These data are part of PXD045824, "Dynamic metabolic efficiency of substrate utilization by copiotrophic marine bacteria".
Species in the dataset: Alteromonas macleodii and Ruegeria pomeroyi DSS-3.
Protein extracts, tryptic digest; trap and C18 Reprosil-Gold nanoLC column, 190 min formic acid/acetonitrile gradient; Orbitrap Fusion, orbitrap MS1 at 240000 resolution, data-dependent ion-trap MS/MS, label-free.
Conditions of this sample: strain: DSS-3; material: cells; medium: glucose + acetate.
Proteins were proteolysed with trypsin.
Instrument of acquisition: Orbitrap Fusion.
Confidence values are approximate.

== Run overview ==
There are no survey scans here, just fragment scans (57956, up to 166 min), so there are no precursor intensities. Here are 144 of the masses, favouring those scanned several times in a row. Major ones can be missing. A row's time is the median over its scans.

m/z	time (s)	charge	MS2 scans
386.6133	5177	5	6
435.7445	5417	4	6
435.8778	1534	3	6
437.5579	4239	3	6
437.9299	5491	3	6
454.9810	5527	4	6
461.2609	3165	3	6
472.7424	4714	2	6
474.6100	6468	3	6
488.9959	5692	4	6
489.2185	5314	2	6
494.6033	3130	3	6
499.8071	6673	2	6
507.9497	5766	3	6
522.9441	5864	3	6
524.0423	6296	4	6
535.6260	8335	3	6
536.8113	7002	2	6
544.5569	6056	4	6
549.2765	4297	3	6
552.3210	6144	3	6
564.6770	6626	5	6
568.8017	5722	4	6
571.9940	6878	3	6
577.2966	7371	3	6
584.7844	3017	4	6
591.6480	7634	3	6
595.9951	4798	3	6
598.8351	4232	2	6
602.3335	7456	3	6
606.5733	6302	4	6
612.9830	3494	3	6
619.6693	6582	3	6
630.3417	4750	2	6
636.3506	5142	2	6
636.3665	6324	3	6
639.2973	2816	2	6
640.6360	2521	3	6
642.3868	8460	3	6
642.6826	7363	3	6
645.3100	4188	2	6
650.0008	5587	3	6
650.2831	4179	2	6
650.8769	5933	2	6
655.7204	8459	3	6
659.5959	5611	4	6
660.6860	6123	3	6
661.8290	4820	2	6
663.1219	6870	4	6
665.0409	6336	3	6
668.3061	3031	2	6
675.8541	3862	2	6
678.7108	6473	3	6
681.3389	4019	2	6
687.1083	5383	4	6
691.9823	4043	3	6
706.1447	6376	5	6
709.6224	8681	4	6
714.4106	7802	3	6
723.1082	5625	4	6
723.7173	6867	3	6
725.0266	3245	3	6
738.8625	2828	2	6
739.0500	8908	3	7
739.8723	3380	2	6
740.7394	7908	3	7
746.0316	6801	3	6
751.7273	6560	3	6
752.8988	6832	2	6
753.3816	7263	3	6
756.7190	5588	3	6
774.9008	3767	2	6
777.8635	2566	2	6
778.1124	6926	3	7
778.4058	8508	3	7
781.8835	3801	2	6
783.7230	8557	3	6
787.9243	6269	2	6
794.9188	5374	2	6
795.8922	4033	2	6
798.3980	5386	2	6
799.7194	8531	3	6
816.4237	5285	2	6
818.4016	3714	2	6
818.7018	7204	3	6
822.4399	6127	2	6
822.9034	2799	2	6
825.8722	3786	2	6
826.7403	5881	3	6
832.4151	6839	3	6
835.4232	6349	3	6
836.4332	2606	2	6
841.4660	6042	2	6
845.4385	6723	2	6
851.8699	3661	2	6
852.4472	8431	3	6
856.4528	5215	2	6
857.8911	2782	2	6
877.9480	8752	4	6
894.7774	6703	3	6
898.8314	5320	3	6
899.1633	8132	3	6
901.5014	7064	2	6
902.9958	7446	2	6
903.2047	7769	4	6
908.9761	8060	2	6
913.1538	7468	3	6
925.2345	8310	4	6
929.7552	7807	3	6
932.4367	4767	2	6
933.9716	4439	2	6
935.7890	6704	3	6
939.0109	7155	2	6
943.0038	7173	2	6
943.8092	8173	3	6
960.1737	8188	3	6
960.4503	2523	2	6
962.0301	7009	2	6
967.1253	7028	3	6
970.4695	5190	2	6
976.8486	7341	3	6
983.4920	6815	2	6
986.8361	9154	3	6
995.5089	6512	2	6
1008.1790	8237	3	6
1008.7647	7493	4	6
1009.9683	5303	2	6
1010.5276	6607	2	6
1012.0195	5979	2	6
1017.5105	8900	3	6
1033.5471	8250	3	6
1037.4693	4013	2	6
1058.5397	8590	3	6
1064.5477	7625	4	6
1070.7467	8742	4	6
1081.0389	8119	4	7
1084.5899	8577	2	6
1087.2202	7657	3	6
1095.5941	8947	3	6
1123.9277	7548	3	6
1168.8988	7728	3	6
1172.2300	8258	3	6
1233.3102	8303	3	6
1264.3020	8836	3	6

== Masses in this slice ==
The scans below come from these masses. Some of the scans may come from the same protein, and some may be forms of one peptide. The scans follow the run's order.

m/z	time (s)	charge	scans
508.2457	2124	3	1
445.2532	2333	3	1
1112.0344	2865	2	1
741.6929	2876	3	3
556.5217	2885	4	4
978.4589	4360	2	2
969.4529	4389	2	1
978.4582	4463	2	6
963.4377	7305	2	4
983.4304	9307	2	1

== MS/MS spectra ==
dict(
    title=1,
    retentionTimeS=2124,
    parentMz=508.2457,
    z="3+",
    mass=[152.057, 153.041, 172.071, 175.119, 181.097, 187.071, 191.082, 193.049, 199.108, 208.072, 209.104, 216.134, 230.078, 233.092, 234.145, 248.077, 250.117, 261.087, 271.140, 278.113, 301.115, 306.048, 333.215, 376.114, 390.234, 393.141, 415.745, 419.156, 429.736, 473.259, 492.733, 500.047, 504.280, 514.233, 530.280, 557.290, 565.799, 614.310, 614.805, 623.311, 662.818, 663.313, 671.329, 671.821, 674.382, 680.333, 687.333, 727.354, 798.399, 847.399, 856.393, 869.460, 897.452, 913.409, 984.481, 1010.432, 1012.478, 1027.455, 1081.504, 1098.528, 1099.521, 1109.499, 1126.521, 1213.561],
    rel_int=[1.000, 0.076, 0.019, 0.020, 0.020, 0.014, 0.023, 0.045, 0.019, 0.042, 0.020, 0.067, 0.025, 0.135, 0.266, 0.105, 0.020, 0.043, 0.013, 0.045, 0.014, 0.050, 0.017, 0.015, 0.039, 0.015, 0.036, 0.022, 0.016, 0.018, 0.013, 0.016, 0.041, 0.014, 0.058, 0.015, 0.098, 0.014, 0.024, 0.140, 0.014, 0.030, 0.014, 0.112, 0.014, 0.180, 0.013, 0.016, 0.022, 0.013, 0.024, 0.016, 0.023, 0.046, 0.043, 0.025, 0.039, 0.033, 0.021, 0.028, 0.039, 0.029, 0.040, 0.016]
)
Top hit: YNDANDRAVNGVSK
Confidence in the match: very strong
Close rivals: none close
Source protein: Outer membrane porin (SPO3430, Q5LMY2)
Peaks accounted for: y2 at 234.145 | y13²⁺ at 680.333 | y12²⁺ at 623.311 | y13-NH3²⁺ at 671.821 | y11²⁺ at 565.799 | y2-H2O at 216.134 | y10²⁺ at 530.280 | b2 at 278.113 | b2-NH3 at 261.087 | y5 at 504.280 | y4 at 390.234 | y8²⁺ at 415.745 | a2 at 250.117 | y9²⁺ at 473.259 | y3 at 333.215 | b3-NH3 at 376.114 | y11-NH3²⁺ at 557.290 | b3 at 393.141 | y12-H2O²⁺ at 614.310 | NDA internal at 301.115 | y13-H2O²⁺ at 671.329 | y7 at 674.382 | VNG internal at 271.140

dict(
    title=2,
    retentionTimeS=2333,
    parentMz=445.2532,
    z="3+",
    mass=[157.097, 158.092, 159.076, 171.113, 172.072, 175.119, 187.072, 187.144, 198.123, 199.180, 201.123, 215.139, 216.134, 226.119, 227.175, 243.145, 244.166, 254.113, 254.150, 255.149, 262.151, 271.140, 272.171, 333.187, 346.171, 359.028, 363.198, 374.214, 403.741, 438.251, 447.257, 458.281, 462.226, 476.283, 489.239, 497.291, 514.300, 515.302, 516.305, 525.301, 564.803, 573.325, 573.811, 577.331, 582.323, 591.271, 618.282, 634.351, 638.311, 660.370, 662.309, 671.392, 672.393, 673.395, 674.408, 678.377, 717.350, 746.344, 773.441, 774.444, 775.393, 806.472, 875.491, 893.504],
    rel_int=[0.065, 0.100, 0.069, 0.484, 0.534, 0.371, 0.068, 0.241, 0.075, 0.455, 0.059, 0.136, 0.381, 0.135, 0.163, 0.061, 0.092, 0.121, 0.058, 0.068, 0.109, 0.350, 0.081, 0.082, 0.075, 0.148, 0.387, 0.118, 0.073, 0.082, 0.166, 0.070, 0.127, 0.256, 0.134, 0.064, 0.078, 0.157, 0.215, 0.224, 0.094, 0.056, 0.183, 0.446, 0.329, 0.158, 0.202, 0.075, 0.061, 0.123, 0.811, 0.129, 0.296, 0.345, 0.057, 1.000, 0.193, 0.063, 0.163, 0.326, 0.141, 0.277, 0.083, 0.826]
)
Top hit: AVNGVSKTTITSR
Confidence in the match: very strong
Close rivals: none close
Source protein: Outer membrane porin (SPO3430, Q5LMY2)
Peaks accounted for: y6 at 678.377 | y8 at 893.504 | NG internal at 172.072 | b2 at 171.113 | y5 at 577.331 | y3 at 363.198 | SK internal at 216.134 | y1 at 175.119 | VNG internal at 271.140 | y11²⁺ at 582.323 | y7 at 806.472 | y4 at 476.283 | TI-CO internal at 187.144 | y10²⁺ at 525.301 | y11-NH3²⁺ at 573.811 | y8²⁺ at 447.257 | TI internal at 215.139 | y6-H2O at 660.370 | y2 at 262.151 | y1-NH3 at 158.092 | y8-H2O at 875.491 | y8-H2O²⁺ at 438.251 | SK-H2O internal at 198.123 | y3-NH3 at 346.171 | y7²⁺ at 403.741 | GV internal at 157.097

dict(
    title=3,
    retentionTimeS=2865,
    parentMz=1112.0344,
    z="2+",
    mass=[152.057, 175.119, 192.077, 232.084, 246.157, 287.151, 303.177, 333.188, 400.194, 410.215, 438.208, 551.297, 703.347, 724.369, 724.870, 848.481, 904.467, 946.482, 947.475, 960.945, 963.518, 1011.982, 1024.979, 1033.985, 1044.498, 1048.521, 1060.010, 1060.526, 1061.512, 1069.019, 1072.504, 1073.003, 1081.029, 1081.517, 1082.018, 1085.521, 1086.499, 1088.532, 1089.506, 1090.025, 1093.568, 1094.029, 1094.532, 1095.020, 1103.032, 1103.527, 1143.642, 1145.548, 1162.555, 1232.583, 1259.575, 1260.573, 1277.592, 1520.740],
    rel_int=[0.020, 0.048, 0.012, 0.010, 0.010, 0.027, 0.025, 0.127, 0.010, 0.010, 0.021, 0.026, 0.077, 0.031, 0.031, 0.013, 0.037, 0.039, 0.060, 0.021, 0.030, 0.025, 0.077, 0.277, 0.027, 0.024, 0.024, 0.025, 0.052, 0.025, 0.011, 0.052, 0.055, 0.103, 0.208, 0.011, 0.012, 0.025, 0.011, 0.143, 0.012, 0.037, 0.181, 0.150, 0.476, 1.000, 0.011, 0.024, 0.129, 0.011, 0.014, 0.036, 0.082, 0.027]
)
Top hit: FRAQAESRDNTPGGATFNGAR
Confidence in the match: strong
Close rivals: none close
Source protein: Outer membrane porin (SPO3430, Q5LMY2)
Peaks accounted for: precursor-NH3²⁺ at 1103.527 | precursor-H2O²⁺ at 1103.032 | y12 at 1162.555 | y13 at 1277.592 | b6 at 703.347 | b20²⁺ at 1024.979 | y10 at 947.475 | b9 at 1061.512 | y1 at 175.119 | b8 at 946.482 | y13-NH3 at 1260.573 | y15 at 1520.740 | b9-NH3 at 1044.498 | b2-NH3 at 287.151 | y3 at 303.177 | y11 at 1048.521 | y12-NH3 at 1145.548 | b18²⁺ at 960.945 | b11-NH3 at 1259.575 | y4-NH3 at 400.194 | y2 at 246.157

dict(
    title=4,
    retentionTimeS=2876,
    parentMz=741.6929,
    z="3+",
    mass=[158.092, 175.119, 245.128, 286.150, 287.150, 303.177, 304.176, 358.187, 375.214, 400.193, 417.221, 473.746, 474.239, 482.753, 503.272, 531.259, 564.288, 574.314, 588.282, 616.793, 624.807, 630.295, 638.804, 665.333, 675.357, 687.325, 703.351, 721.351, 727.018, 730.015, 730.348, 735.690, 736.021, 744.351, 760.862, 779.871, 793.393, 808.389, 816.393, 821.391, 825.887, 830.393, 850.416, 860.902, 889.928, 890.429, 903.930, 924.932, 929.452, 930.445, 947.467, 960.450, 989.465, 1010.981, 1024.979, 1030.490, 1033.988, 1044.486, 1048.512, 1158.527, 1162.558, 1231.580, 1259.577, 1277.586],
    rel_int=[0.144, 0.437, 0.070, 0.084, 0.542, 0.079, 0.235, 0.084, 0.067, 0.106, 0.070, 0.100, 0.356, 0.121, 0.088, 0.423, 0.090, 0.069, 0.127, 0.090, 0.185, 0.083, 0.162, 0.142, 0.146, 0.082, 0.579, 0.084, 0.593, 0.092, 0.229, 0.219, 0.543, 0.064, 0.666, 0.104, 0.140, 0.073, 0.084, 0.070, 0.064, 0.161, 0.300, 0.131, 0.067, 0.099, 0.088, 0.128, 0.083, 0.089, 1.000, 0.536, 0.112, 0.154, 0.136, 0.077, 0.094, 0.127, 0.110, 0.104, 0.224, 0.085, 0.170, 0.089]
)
Same neutral mass as scan 3, at another charge and at about the same time. Shared peaks include that scan's b6, b20²⁺, y1, y3, y10, y11, y12 and y13.
Top hit: FRAQAESRDNTPGGATFNGAR
Confidence in the match: very strong
Close rivals: none close
Source protein: Outer membrane porin (SPO3430, Q5LMY2)
Peaks accounted for: y10 at 947.467 | y15²⁺ at 760.862 | b6 at 703.351 | precursor-NH3³⁺ at 736.021 | b2-NH3 at 287.150 | y19²⁺ at 960.450 | y1 at 175.119 | b9²⁺ at 531.259 | y10²⁺ at 474.239 | y9 at 850.416 | b2 at 304.176 | y12 at 1162.558 | precursor-H2O³⁺ at 735.690 | b11-NH3 at 1259.577 | b11²⁺ at 638.804 | b16²⁺ at 830.393 | a6 at 675.357 | y1-NH3 at 158.092 | y6 at 665.333 | y8 at 793.393 | b20²⁺ at 1024.979 | y17²⁺ at 860.902 | y18²⁺ at 924.932 | b10²⁺ at 588.282 | b9-NH3 at 1044.486 | b19²⁺ at 989.465 | y11 at 1048.512 | y4-NH3 at 400.193 | b10-NH3 at 1158.527 | b15²⁺ at 779.871 | b8²⁺ at 473.746 | y5 at 564.288 | y10-NH3 at 930.445 | y13 at 1277.586 | b17²⁺ at 903.930 | b4 at 503.272 | y3-NH3 at 286.150 | b3-NH3 at 358.187 | b11-NH3²⁺ at 630.295 | b8-NH3 at 929.452 | b12²⁺ at 687.325 | y3 at 303.177 | b16-H2O²⁺ at 821.391 | y4 at 417.221 | b5 at 574.314 | b3 at 375.214 | b14²⁺ at 744.351

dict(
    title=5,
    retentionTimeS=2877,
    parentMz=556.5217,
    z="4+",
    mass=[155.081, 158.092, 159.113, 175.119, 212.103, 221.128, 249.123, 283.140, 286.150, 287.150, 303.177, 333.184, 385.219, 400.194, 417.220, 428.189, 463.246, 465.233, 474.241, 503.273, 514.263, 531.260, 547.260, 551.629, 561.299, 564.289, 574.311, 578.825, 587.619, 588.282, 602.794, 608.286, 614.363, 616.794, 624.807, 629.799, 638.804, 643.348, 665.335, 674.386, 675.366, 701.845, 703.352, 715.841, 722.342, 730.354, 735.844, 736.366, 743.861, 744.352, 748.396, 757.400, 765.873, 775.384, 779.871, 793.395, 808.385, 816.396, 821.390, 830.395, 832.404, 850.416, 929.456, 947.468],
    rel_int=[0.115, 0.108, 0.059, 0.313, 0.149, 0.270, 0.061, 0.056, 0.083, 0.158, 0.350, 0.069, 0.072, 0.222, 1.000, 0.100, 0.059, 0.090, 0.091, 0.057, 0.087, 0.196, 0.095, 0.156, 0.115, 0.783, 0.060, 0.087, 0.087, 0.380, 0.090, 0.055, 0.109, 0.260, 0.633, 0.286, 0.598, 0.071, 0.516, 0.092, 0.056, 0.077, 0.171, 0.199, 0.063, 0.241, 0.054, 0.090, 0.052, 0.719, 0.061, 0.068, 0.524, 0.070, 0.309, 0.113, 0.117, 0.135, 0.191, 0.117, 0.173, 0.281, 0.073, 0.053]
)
Same neutral mass as scan 4, in a different charge state and at about the same time. Shared peaks include that scan's y3, y4, y5, y6, y8, y9, y10 and y10²⁺.
Top hit: FRAQAESRDNTPGGATFNGAR
Confidence in the match: very strong
Close rivals: none close
Source protein: Outer membrane porin (SPO3430, Q5LMY2)
Peaks accounted for: y4 at 417.220 | y5 at 564.289 | b14²⁺ at 744.352 | b11²⁺ at 638.804 | y6 at 665.335 | b10²⁺ at 588.282 | y3 at 303.177 | y1 at 175.119 | b15²⁺ at 779.871 | b11-H2O²⁺ at 629.799 | y9 at 850.416 | TF-CO internal at 221.128 | y4-NH3 at 400.194 | b13²⁺ at 715.841 | b9²⁺ at 531.260 | b16-H2O²⁺ at 821.390 | y9-H2O at 832.404 | b6 at 703.352 | b2-NH3 at 287.150 | PGG internal at 212.103 | b16²⁺ at 830.395 | PG internal at 155.081 | y8 at 793.395 | y1-NH3 at 158.092 | y5-NH3 at 547.260 | y10²⁺ at 474.241 | b8-NH3²⁺ at 465.233 | y3-NH3 at 286.150 | b8-NH3 at 929.456 | y8-H2O at 775.384 | TF internal at 249.123 | b5 at 574.311 | b4 at 503.273 | PGGA internal at 283.140 | b14-NH3²⁺ at 735.844 | y10 at 947.468

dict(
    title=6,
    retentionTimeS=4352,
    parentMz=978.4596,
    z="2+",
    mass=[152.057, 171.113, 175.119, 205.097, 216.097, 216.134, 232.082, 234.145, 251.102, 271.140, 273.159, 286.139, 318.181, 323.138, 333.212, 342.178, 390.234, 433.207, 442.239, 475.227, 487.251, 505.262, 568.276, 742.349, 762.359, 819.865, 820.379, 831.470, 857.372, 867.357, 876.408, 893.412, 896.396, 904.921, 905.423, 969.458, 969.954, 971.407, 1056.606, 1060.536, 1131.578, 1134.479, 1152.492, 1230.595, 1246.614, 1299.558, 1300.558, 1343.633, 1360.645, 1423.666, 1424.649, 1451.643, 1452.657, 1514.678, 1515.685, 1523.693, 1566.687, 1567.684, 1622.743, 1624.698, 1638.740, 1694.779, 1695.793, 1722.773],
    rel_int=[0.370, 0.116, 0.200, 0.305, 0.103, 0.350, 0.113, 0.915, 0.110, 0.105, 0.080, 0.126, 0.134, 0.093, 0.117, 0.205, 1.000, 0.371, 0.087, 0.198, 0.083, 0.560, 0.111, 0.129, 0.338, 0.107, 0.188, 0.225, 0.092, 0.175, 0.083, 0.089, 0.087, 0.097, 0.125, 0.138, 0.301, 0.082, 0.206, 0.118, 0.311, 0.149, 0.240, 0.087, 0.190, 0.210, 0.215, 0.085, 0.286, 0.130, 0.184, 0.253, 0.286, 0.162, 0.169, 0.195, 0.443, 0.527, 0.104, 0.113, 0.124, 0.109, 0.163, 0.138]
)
Against scan 1, this peptide measures about 433.19 Da heavier. Recurring here: that scan's y2, y3 and y4.
Top hit: FGLDYNDANDRAVN[Deamidated]GVSK
Confidence in the match: very strong
Close rivals: none close
Source protein: Outer membrane porin (SPO3430, Q5LMY2)
Peaks accounted for: y4 at 390.234 | y2 at 234.145 | y5 at 505.262 | b14 iso1 at 1567.684 | b14 at 1566.687 | b4 at 433.207 | y2-H2O at 216.134 | y14²⁺ at 762.359 | y11 at 1131.578 | b2 at 205.097 | precursor-NH3²⁺ at 969.954 | y13 at 1360.645 | b13 iso1 at 1452.657 | b13 at 1451.643 | y8 at 831.470 | y14 at 1523.693 | y12 at 1246.614 | a16 iso1 at 1695.793 | precursor-H2O²⁺ at 969.458 | b16 at 1722.773 | b3 at 318.181 | a13 at 1423.666 | GLD internal at 286.139 | y17²⁺ iso1 at 905.423 | y15 at 1638.740 | y10 at 1060.536 | y3 at 333.212 | GL internal at 171.113 | a16 at 1694.779 | y15²⁺ at 819.865 | y17²⁺ at 904.921 | DRAV internal at 442.239 | y13-NH3 at 1343.633 | y16²⁺ at 876.408 | y5-H2O at 487.251

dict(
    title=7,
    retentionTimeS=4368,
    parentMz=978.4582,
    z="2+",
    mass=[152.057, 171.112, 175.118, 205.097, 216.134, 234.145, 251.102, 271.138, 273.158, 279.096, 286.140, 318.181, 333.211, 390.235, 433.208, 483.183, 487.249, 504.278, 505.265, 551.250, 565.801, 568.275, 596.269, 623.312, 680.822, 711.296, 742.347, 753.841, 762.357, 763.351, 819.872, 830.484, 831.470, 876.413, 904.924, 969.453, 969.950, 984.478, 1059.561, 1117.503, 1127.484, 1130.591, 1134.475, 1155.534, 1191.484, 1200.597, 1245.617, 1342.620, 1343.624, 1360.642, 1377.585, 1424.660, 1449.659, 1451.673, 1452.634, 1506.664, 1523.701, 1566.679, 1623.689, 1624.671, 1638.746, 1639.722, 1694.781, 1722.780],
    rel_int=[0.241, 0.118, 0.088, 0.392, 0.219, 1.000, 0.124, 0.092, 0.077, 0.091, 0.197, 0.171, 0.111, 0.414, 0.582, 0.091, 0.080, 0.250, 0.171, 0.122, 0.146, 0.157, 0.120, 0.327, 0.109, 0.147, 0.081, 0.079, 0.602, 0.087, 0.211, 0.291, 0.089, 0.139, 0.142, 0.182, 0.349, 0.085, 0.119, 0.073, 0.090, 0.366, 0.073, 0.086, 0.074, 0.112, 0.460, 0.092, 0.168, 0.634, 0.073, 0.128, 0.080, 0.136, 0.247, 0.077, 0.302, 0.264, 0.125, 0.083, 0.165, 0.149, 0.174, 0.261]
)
Same precursor as scan 6 and at about the same time. A modification may sit on another residue here, which would move the fragments between the two sites. The peaks in common include scan 6's y4, y13, y14, y14²⁺, y15, y15²⁺, y16²⁺ and y17²⁺.
Top hit: FGLDYN[Deamidated]DANDRAVNGVSK
Confidence in the match: very strong
Close rivals: none close
Source protein: Outer membrane porin (SPO3430, Q5LMY2)
Peaks accounted for: y2 at 234.145 | y13 at 1360.642 | y14²⁺ at 762.357 | b4 at 433.208 | y12 at 1245.617 | y4 at 390.235 | b2 at 205.097 | y11 at 1130.591 | precursor-NH3²⁺ at 969.950 | y12²⁺ at 623.312 | y14 at 1523.701 | y8 at 830.484 | b14 at 1566.679 | b16 at 1722.780 | y5 at 504.278 | b13 at 1452.634 | y2-H2O at 216.134 | y15²⁺ at 819.872 | GLD internal at 286.140 | precursor-H2O²⁺ at 969.453 | a16 at 1694.781 | b3 at 318.181 | y13-NH3 at 1343.624 | y15 at 1638.746 | a5 at 568.275 | b6 at 711.296 | y11²⁺ at 565.801 | y17²⁺ at 904.924 | y16²⁺ at 876.413 | b15 at 1623.689 | DY-CO internal at 251.102 | b5 at 596.269 | y10 at 1059.561 | GL internal at 171.112 | y3 at 333.211 | y13²⁺ at 680.822 | VNG internal at 271.138 | DY internal at 279.096 | y5-NH3 at 487.249 | y14-NH3²⁺ at 753.841

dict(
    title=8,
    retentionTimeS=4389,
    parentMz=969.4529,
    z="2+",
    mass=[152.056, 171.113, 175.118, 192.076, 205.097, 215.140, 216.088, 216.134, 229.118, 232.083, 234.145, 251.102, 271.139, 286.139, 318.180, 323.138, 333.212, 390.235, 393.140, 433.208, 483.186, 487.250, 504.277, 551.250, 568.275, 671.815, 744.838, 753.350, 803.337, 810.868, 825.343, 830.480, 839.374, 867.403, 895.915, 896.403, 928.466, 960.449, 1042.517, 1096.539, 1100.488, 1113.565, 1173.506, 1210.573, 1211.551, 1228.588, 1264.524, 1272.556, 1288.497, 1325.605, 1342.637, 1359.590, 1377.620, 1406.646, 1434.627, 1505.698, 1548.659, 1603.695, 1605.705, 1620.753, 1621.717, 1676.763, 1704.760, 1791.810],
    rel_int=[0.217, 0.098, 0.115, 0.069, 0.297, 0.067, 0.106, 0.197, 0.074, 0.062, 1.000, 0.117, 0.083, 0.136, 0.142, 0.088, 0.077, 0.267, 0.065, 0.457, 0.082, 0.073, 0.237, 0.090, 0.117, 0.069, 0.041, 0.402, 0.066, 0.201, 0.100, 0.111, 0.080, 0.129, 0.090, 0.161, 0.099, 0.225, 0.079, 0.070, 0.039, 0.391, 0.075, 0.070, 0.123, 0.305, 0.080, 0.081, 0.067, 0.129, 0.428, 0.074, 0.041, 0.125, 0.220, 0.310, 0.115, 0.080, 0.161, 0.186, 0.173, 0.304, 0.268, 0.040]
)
Against scan 7, this peptide measures about 18.01 Da lighter. Shared peaks include that scan's b2, b3, b4, y2, y3, y4, y5 and y8. Shifted by that mass: that scan's b13 to 1434.627, b14 to 1548.659, b15 to 1605.705, b16 to 1704.760, y13 to 1342.637.
Top hit: FGLDYNDAN[Ammonia-loss]DRAVNGVSK
Confidence in the match: moderate
Close rivals: none close
Source protein: Outer membrane porin (SPO3430, Q5LMY2), if the peptide is right
Peaks accounted for: y2 at 234.145 | b4 at 433.208 | y13 at 1342.637 | y14²⁺ at 753.350 | y11 at 1113.565 | y14 at 1505.698 | y12 at 1228.588 | a16 at 1676.763 | b2 at 205.097 | b16 at 1704.760 | y4 at 390.235 | y5 at 504.277 | precursor-H2O²⁺ at 960.449 | b13 at 1434.627 | y15²⁺ at 810.868 | y2-H2O at 216.134 | y15 at 1620.753 | b17²⁺ at 896.403 | b15 at 1605.705 | b3 at 318.180 | GLD internal at 286.139 | y13-NH3 at 1325.605 | y16²⁺ at 867.403 | y12-NH3 at 1211.551 | b14 at 1548.659 | y8 at 830.480 | b7 at 825.343 | y9-NH3 at 928.466 | GL internal at 171.113 | y17²⁺ at 895.915 | VNG internal at 271.139 | y15-NH3 at 1603.695 | b11 at 1264.524 | y10 at 1042.517 | y3 at 333.212 | LD internal at 229.118 | y5-NH3 at 487.250 | y12-H2O at 1210.573 | y11-NH3 at 1096.539 | y13²⁺ at 671.815 | b15²⁺ at 803.337 | DYN internal at 393.140 | y14-NH3²⁺ at 744.838 | b17 at 1791.810

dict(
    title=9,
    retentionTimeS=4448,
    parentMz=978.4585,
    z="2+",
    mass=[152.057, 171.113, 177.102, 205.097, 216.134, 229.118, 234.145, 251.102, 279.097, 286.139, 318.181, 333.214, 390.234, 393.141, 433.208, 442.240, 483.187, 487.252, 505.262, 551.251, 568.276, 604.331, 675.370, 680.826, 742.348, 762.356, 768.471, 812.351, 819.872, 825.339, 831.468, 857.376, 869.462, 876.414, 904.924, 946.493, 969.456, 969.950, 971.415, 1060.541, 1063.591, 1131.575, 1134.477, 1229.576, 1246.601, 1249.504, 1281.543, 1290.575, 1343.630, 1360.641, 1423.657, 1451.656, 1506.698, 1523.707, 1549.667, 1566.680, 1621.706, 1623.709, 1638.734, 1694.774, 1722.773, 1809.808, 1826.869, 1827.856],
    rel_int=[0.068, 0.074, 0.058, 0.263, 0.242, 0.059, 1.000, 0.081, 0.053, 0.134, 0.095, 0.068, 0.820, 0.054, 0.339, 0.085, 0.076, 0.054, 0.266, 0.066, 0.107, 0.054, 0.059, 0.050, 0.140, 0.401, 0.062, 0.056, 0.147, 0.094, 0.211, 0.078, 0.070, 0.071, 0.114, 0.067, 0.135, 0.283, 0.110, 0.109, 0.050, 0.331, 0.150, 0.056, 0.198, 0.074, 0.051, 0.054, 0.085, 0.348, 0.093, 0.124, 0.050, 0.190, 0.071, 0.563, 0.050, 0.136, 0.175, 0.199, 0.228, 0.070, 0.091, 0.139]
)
Same precursor as scan 7. A modification may sit on another residue here, which would move the fragments between the two sites. The peaks in common include scan 7's y13, y13²⁺, y14, y14²⁺, y15, y15²⁺, y16²⁺ and y17²⁺.
Top hit: FGLDYNDANDRAVN[Deamidated]GVSK
Confidence in the match: very strong
Close rivals: none close
Source protein: Outer membrane porin (SPO3430, Q5LMY2)
Peaks accounted for: y2 at 234.145 | y4 at 390.234 | b14 at 1566.680 | y14²⁺ at 762.356 | y13 at 1360.641 | b4 at 433.208 | y11 at 1131.575 | precursor-NH3²⁺ at 969.950 | y5 at 505.262 | b2 at 205.097 | y2-H2O at 216.134 | b16 at 1722.773 | y8 at 831.468 | a16 at 1694.774 | y12 at 1246.601 | y14 at 1523.707 | y15 at 1638.734 | y15²⁺ at 819.872 | b15 at 1623.709 | precursor-H2O²⁺ at 969.456 | GLD internal at 286.139 | b13 at 1451.656 | y17²⁺ at 904.924 | y10 at 1060.541 | b3 at 318.181 | b7 at 825.339 | a13 at 1423.657 | y13-NH3 at 1343.630 | DRAV internal at 442.240 | DY-CO internal at 251.102 | GL internal at 171.113 | y16²⁺ at 876.414 | b14-NH3 at 1549.667 | b17 at 1809.808 | y3 at 333.214 | y9 at 946.493 | y7 at 675.370 | LD internal at 229.118 | a2 at 177.102 | y12-NH3 at 1229.576 | b15²⁺ at 812.351 | y5-H2O at 487.252 | y6 at 604.331 | DYN internal at 393.141 | DY internal at 279.097 | b11 at 1281.543 | y15-NH3 at 1621.706 | y13²⁺ at 680.826

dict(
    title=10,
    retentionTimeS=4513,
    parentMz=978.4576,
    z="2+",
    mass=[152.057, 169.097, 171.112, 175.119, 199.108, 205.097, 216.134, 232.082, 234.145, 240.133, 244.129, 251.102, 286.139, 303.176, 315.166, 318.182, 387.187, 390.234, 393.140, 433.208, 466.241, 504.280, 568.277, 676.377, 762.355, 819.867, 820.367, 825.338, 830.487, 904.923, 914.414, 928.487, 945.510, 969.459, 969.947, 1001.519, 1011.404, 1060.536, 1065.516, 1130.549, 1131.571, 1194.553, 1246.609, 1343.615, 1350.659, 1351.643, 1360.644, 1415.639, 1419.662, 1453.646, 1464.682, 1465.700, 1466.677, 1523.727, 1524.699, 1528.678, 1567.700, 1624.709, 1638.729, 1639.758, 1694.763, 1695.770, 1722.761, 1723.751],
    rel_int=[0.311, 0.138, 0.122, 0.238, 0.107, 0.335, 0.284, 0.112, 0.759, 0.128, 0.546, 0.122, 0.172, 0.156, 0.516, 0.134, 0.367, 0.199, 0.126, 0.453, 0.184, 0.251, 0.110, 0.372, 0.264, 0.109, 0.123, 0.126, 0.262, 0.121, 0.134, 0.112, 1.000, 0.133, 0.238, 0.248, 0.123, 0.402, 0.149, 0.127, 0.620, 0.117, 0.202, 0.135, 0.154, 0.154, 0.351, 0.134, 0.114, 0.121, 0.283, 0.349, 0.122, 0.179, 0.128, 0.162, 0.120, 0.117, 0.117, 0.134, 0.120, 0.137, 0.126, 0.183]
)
Same precursor as scan 7, but 2 min later. A modification may sit on another residue here, which would move the fragments between the two sites. Recurring here: scan 7's y5, y8, y13, y14, y14²⁺, y15, y15²⁺ and y17²⁺.
Top hit: FGLDYNDAN[Deamidated]DRAVNGVSK
Confidence in the match: very strong
Close rivals: none close
Source protein: Outer membrane porin (SPO3430, Q5LMY2)
Peaks accounted for: y9 at 945.510 | y2 at 234.145 | y11 at 1131.571 | GVS internal at 244.129 | b4 at 433.208 | y10 at 1060.536 | y13 at 1360.644 | b2 at 205.097 | y2-H2O at 216.134 | y14²⁺ at 762.355 | y8 at 830.487 | y5 at 504.280 | precursor-NH3²⁺ at 969.947 | y12 at 1246.609 | y4 at 390.234 | b16 iso1 at 1723.751 | y14 at 1523.727 | GLD internal at 286.139 | y13-NH3 at 1343.615 | b3 at 318.182 | precursor-H2O²⁺ at 969.459 | b16 at 1722.761 | b7 at 825.338 | DYN internal at 393.140 | y15²⁺ iso1 at 820.367 | b9 at 1011.404 | GL internal at 171.112 | y17²⁺ at 904.923 | y15 at 1638.729 | y9-NH3 at 928.487 | y15²⁺ at 819.867

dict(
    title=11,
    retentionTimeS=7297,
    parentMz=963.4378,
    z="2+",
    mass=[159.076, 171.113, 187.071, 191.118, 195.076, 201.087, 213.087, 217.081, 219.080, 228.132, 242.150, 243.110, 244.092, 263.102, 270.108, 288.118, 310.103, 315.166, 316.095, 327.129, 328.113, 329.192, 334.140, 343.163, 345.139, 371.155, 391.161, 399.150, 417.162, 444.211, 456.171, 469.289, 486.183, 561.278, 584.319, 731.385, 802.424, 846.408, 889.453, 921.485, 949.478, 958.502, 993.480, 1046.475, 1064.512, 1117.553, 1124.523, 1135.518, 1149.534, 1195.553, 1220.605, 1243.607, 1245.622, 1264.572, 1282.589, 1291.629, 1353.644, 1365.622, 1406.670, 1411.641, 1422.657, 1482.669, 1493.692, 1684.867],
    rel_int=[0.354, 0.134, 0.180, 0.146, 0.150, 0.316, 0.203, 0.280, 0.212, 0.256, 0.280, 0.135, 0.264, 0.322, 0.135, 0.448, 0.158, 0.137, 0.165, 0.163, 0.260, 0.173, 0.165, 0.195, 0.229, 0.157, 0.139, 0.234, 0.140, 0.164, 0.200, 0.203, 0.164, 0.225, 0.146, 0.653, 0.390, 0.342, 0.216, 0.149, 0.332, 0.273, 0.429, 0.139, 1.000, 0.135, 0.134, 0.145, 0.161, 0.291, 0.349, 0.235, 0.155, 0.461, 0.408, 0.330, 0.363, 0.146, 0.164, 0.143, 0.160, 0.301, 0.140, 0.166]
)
Top hit: no peptide assigned

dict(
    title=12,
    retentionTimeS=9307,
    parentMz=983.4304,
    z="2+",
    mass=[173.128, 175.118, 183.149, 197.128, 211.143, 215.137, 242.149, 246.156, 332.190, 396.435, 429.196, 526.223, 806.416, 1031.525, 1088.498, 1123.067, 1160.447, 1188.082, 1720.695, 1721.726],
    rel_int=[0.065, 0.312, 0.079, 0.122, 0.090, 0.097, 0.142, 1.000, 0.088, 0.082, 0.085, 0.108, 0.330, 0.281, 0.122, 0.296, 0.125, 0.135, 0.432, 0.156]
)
Top hit: LQFDMSAETDAGVAFDAR with a sodium ion in place of a proton (+21.982 Da) (unlocalised)
Confidence in the match: weak
Close rivals: none close
Source protein: Outer membrane porin (SPO3430, Q5LMY2), if the peptide is right
Peaks accounted for: y2 at 246.156 | b16 at 1720.695 | y8 at 806.416 | y1 at 175.118 | b2 at 242.149 | b10 at 1160.447 | b4 at 526.223

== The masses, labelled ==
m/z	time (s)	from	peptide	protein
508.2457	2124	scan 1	YNDANDRAVNGVSK	Outer membrane porin (Q5LMY2)
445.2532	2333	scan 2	AVNGVSKTTITSR	Outer membrane porin (Q5LMY2)
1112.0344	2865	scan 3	FRAQAESRDNTPGGATFNGAR	Outer membrane porin (Q5LMY2)
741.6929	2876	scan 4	FRAQAESRDNTPGGATFNGAR	Outer membrane porin (Q5LMY2)
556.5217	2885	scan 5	FRAQAESRDNTPGGATFNGAR	Outer membrane porin (Q5LMY2)
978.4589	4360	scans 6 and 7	FGLDYNDANDRAVN[Deamidated]GVSK	Outer membrane porin (Q5LMY2)
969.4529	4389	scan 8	FGLDYNDAN[Ammonia-loss]DRAVNGVSK (uncertain)	Outer membrane porin (Q5LMY2), if the peptide is right
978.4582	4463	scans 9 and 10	FGLDYNDANDRAVN[Deamidated]GVSK	Outer membrane porin (Q5LMY2)
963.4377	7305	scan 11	unknown	-
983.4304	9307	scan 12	LQFDMSAETDAGVAFDAR with a sodium ion in place of a proton (+21.982 Da) (unlocalised) (only a guess)	Outer membrane porin (Q5LMY2), if the peptide is right

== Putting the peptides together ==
- Scans 1, 2, 3, 4, 5, 6, 7, 9 and 10: 4 peptides of Outer membrane porin (SPO3430, Q5LMY2). These scans cover residues 37-60 and 81-101 of its 337 residues. Scans 8 and 12 may belong here too.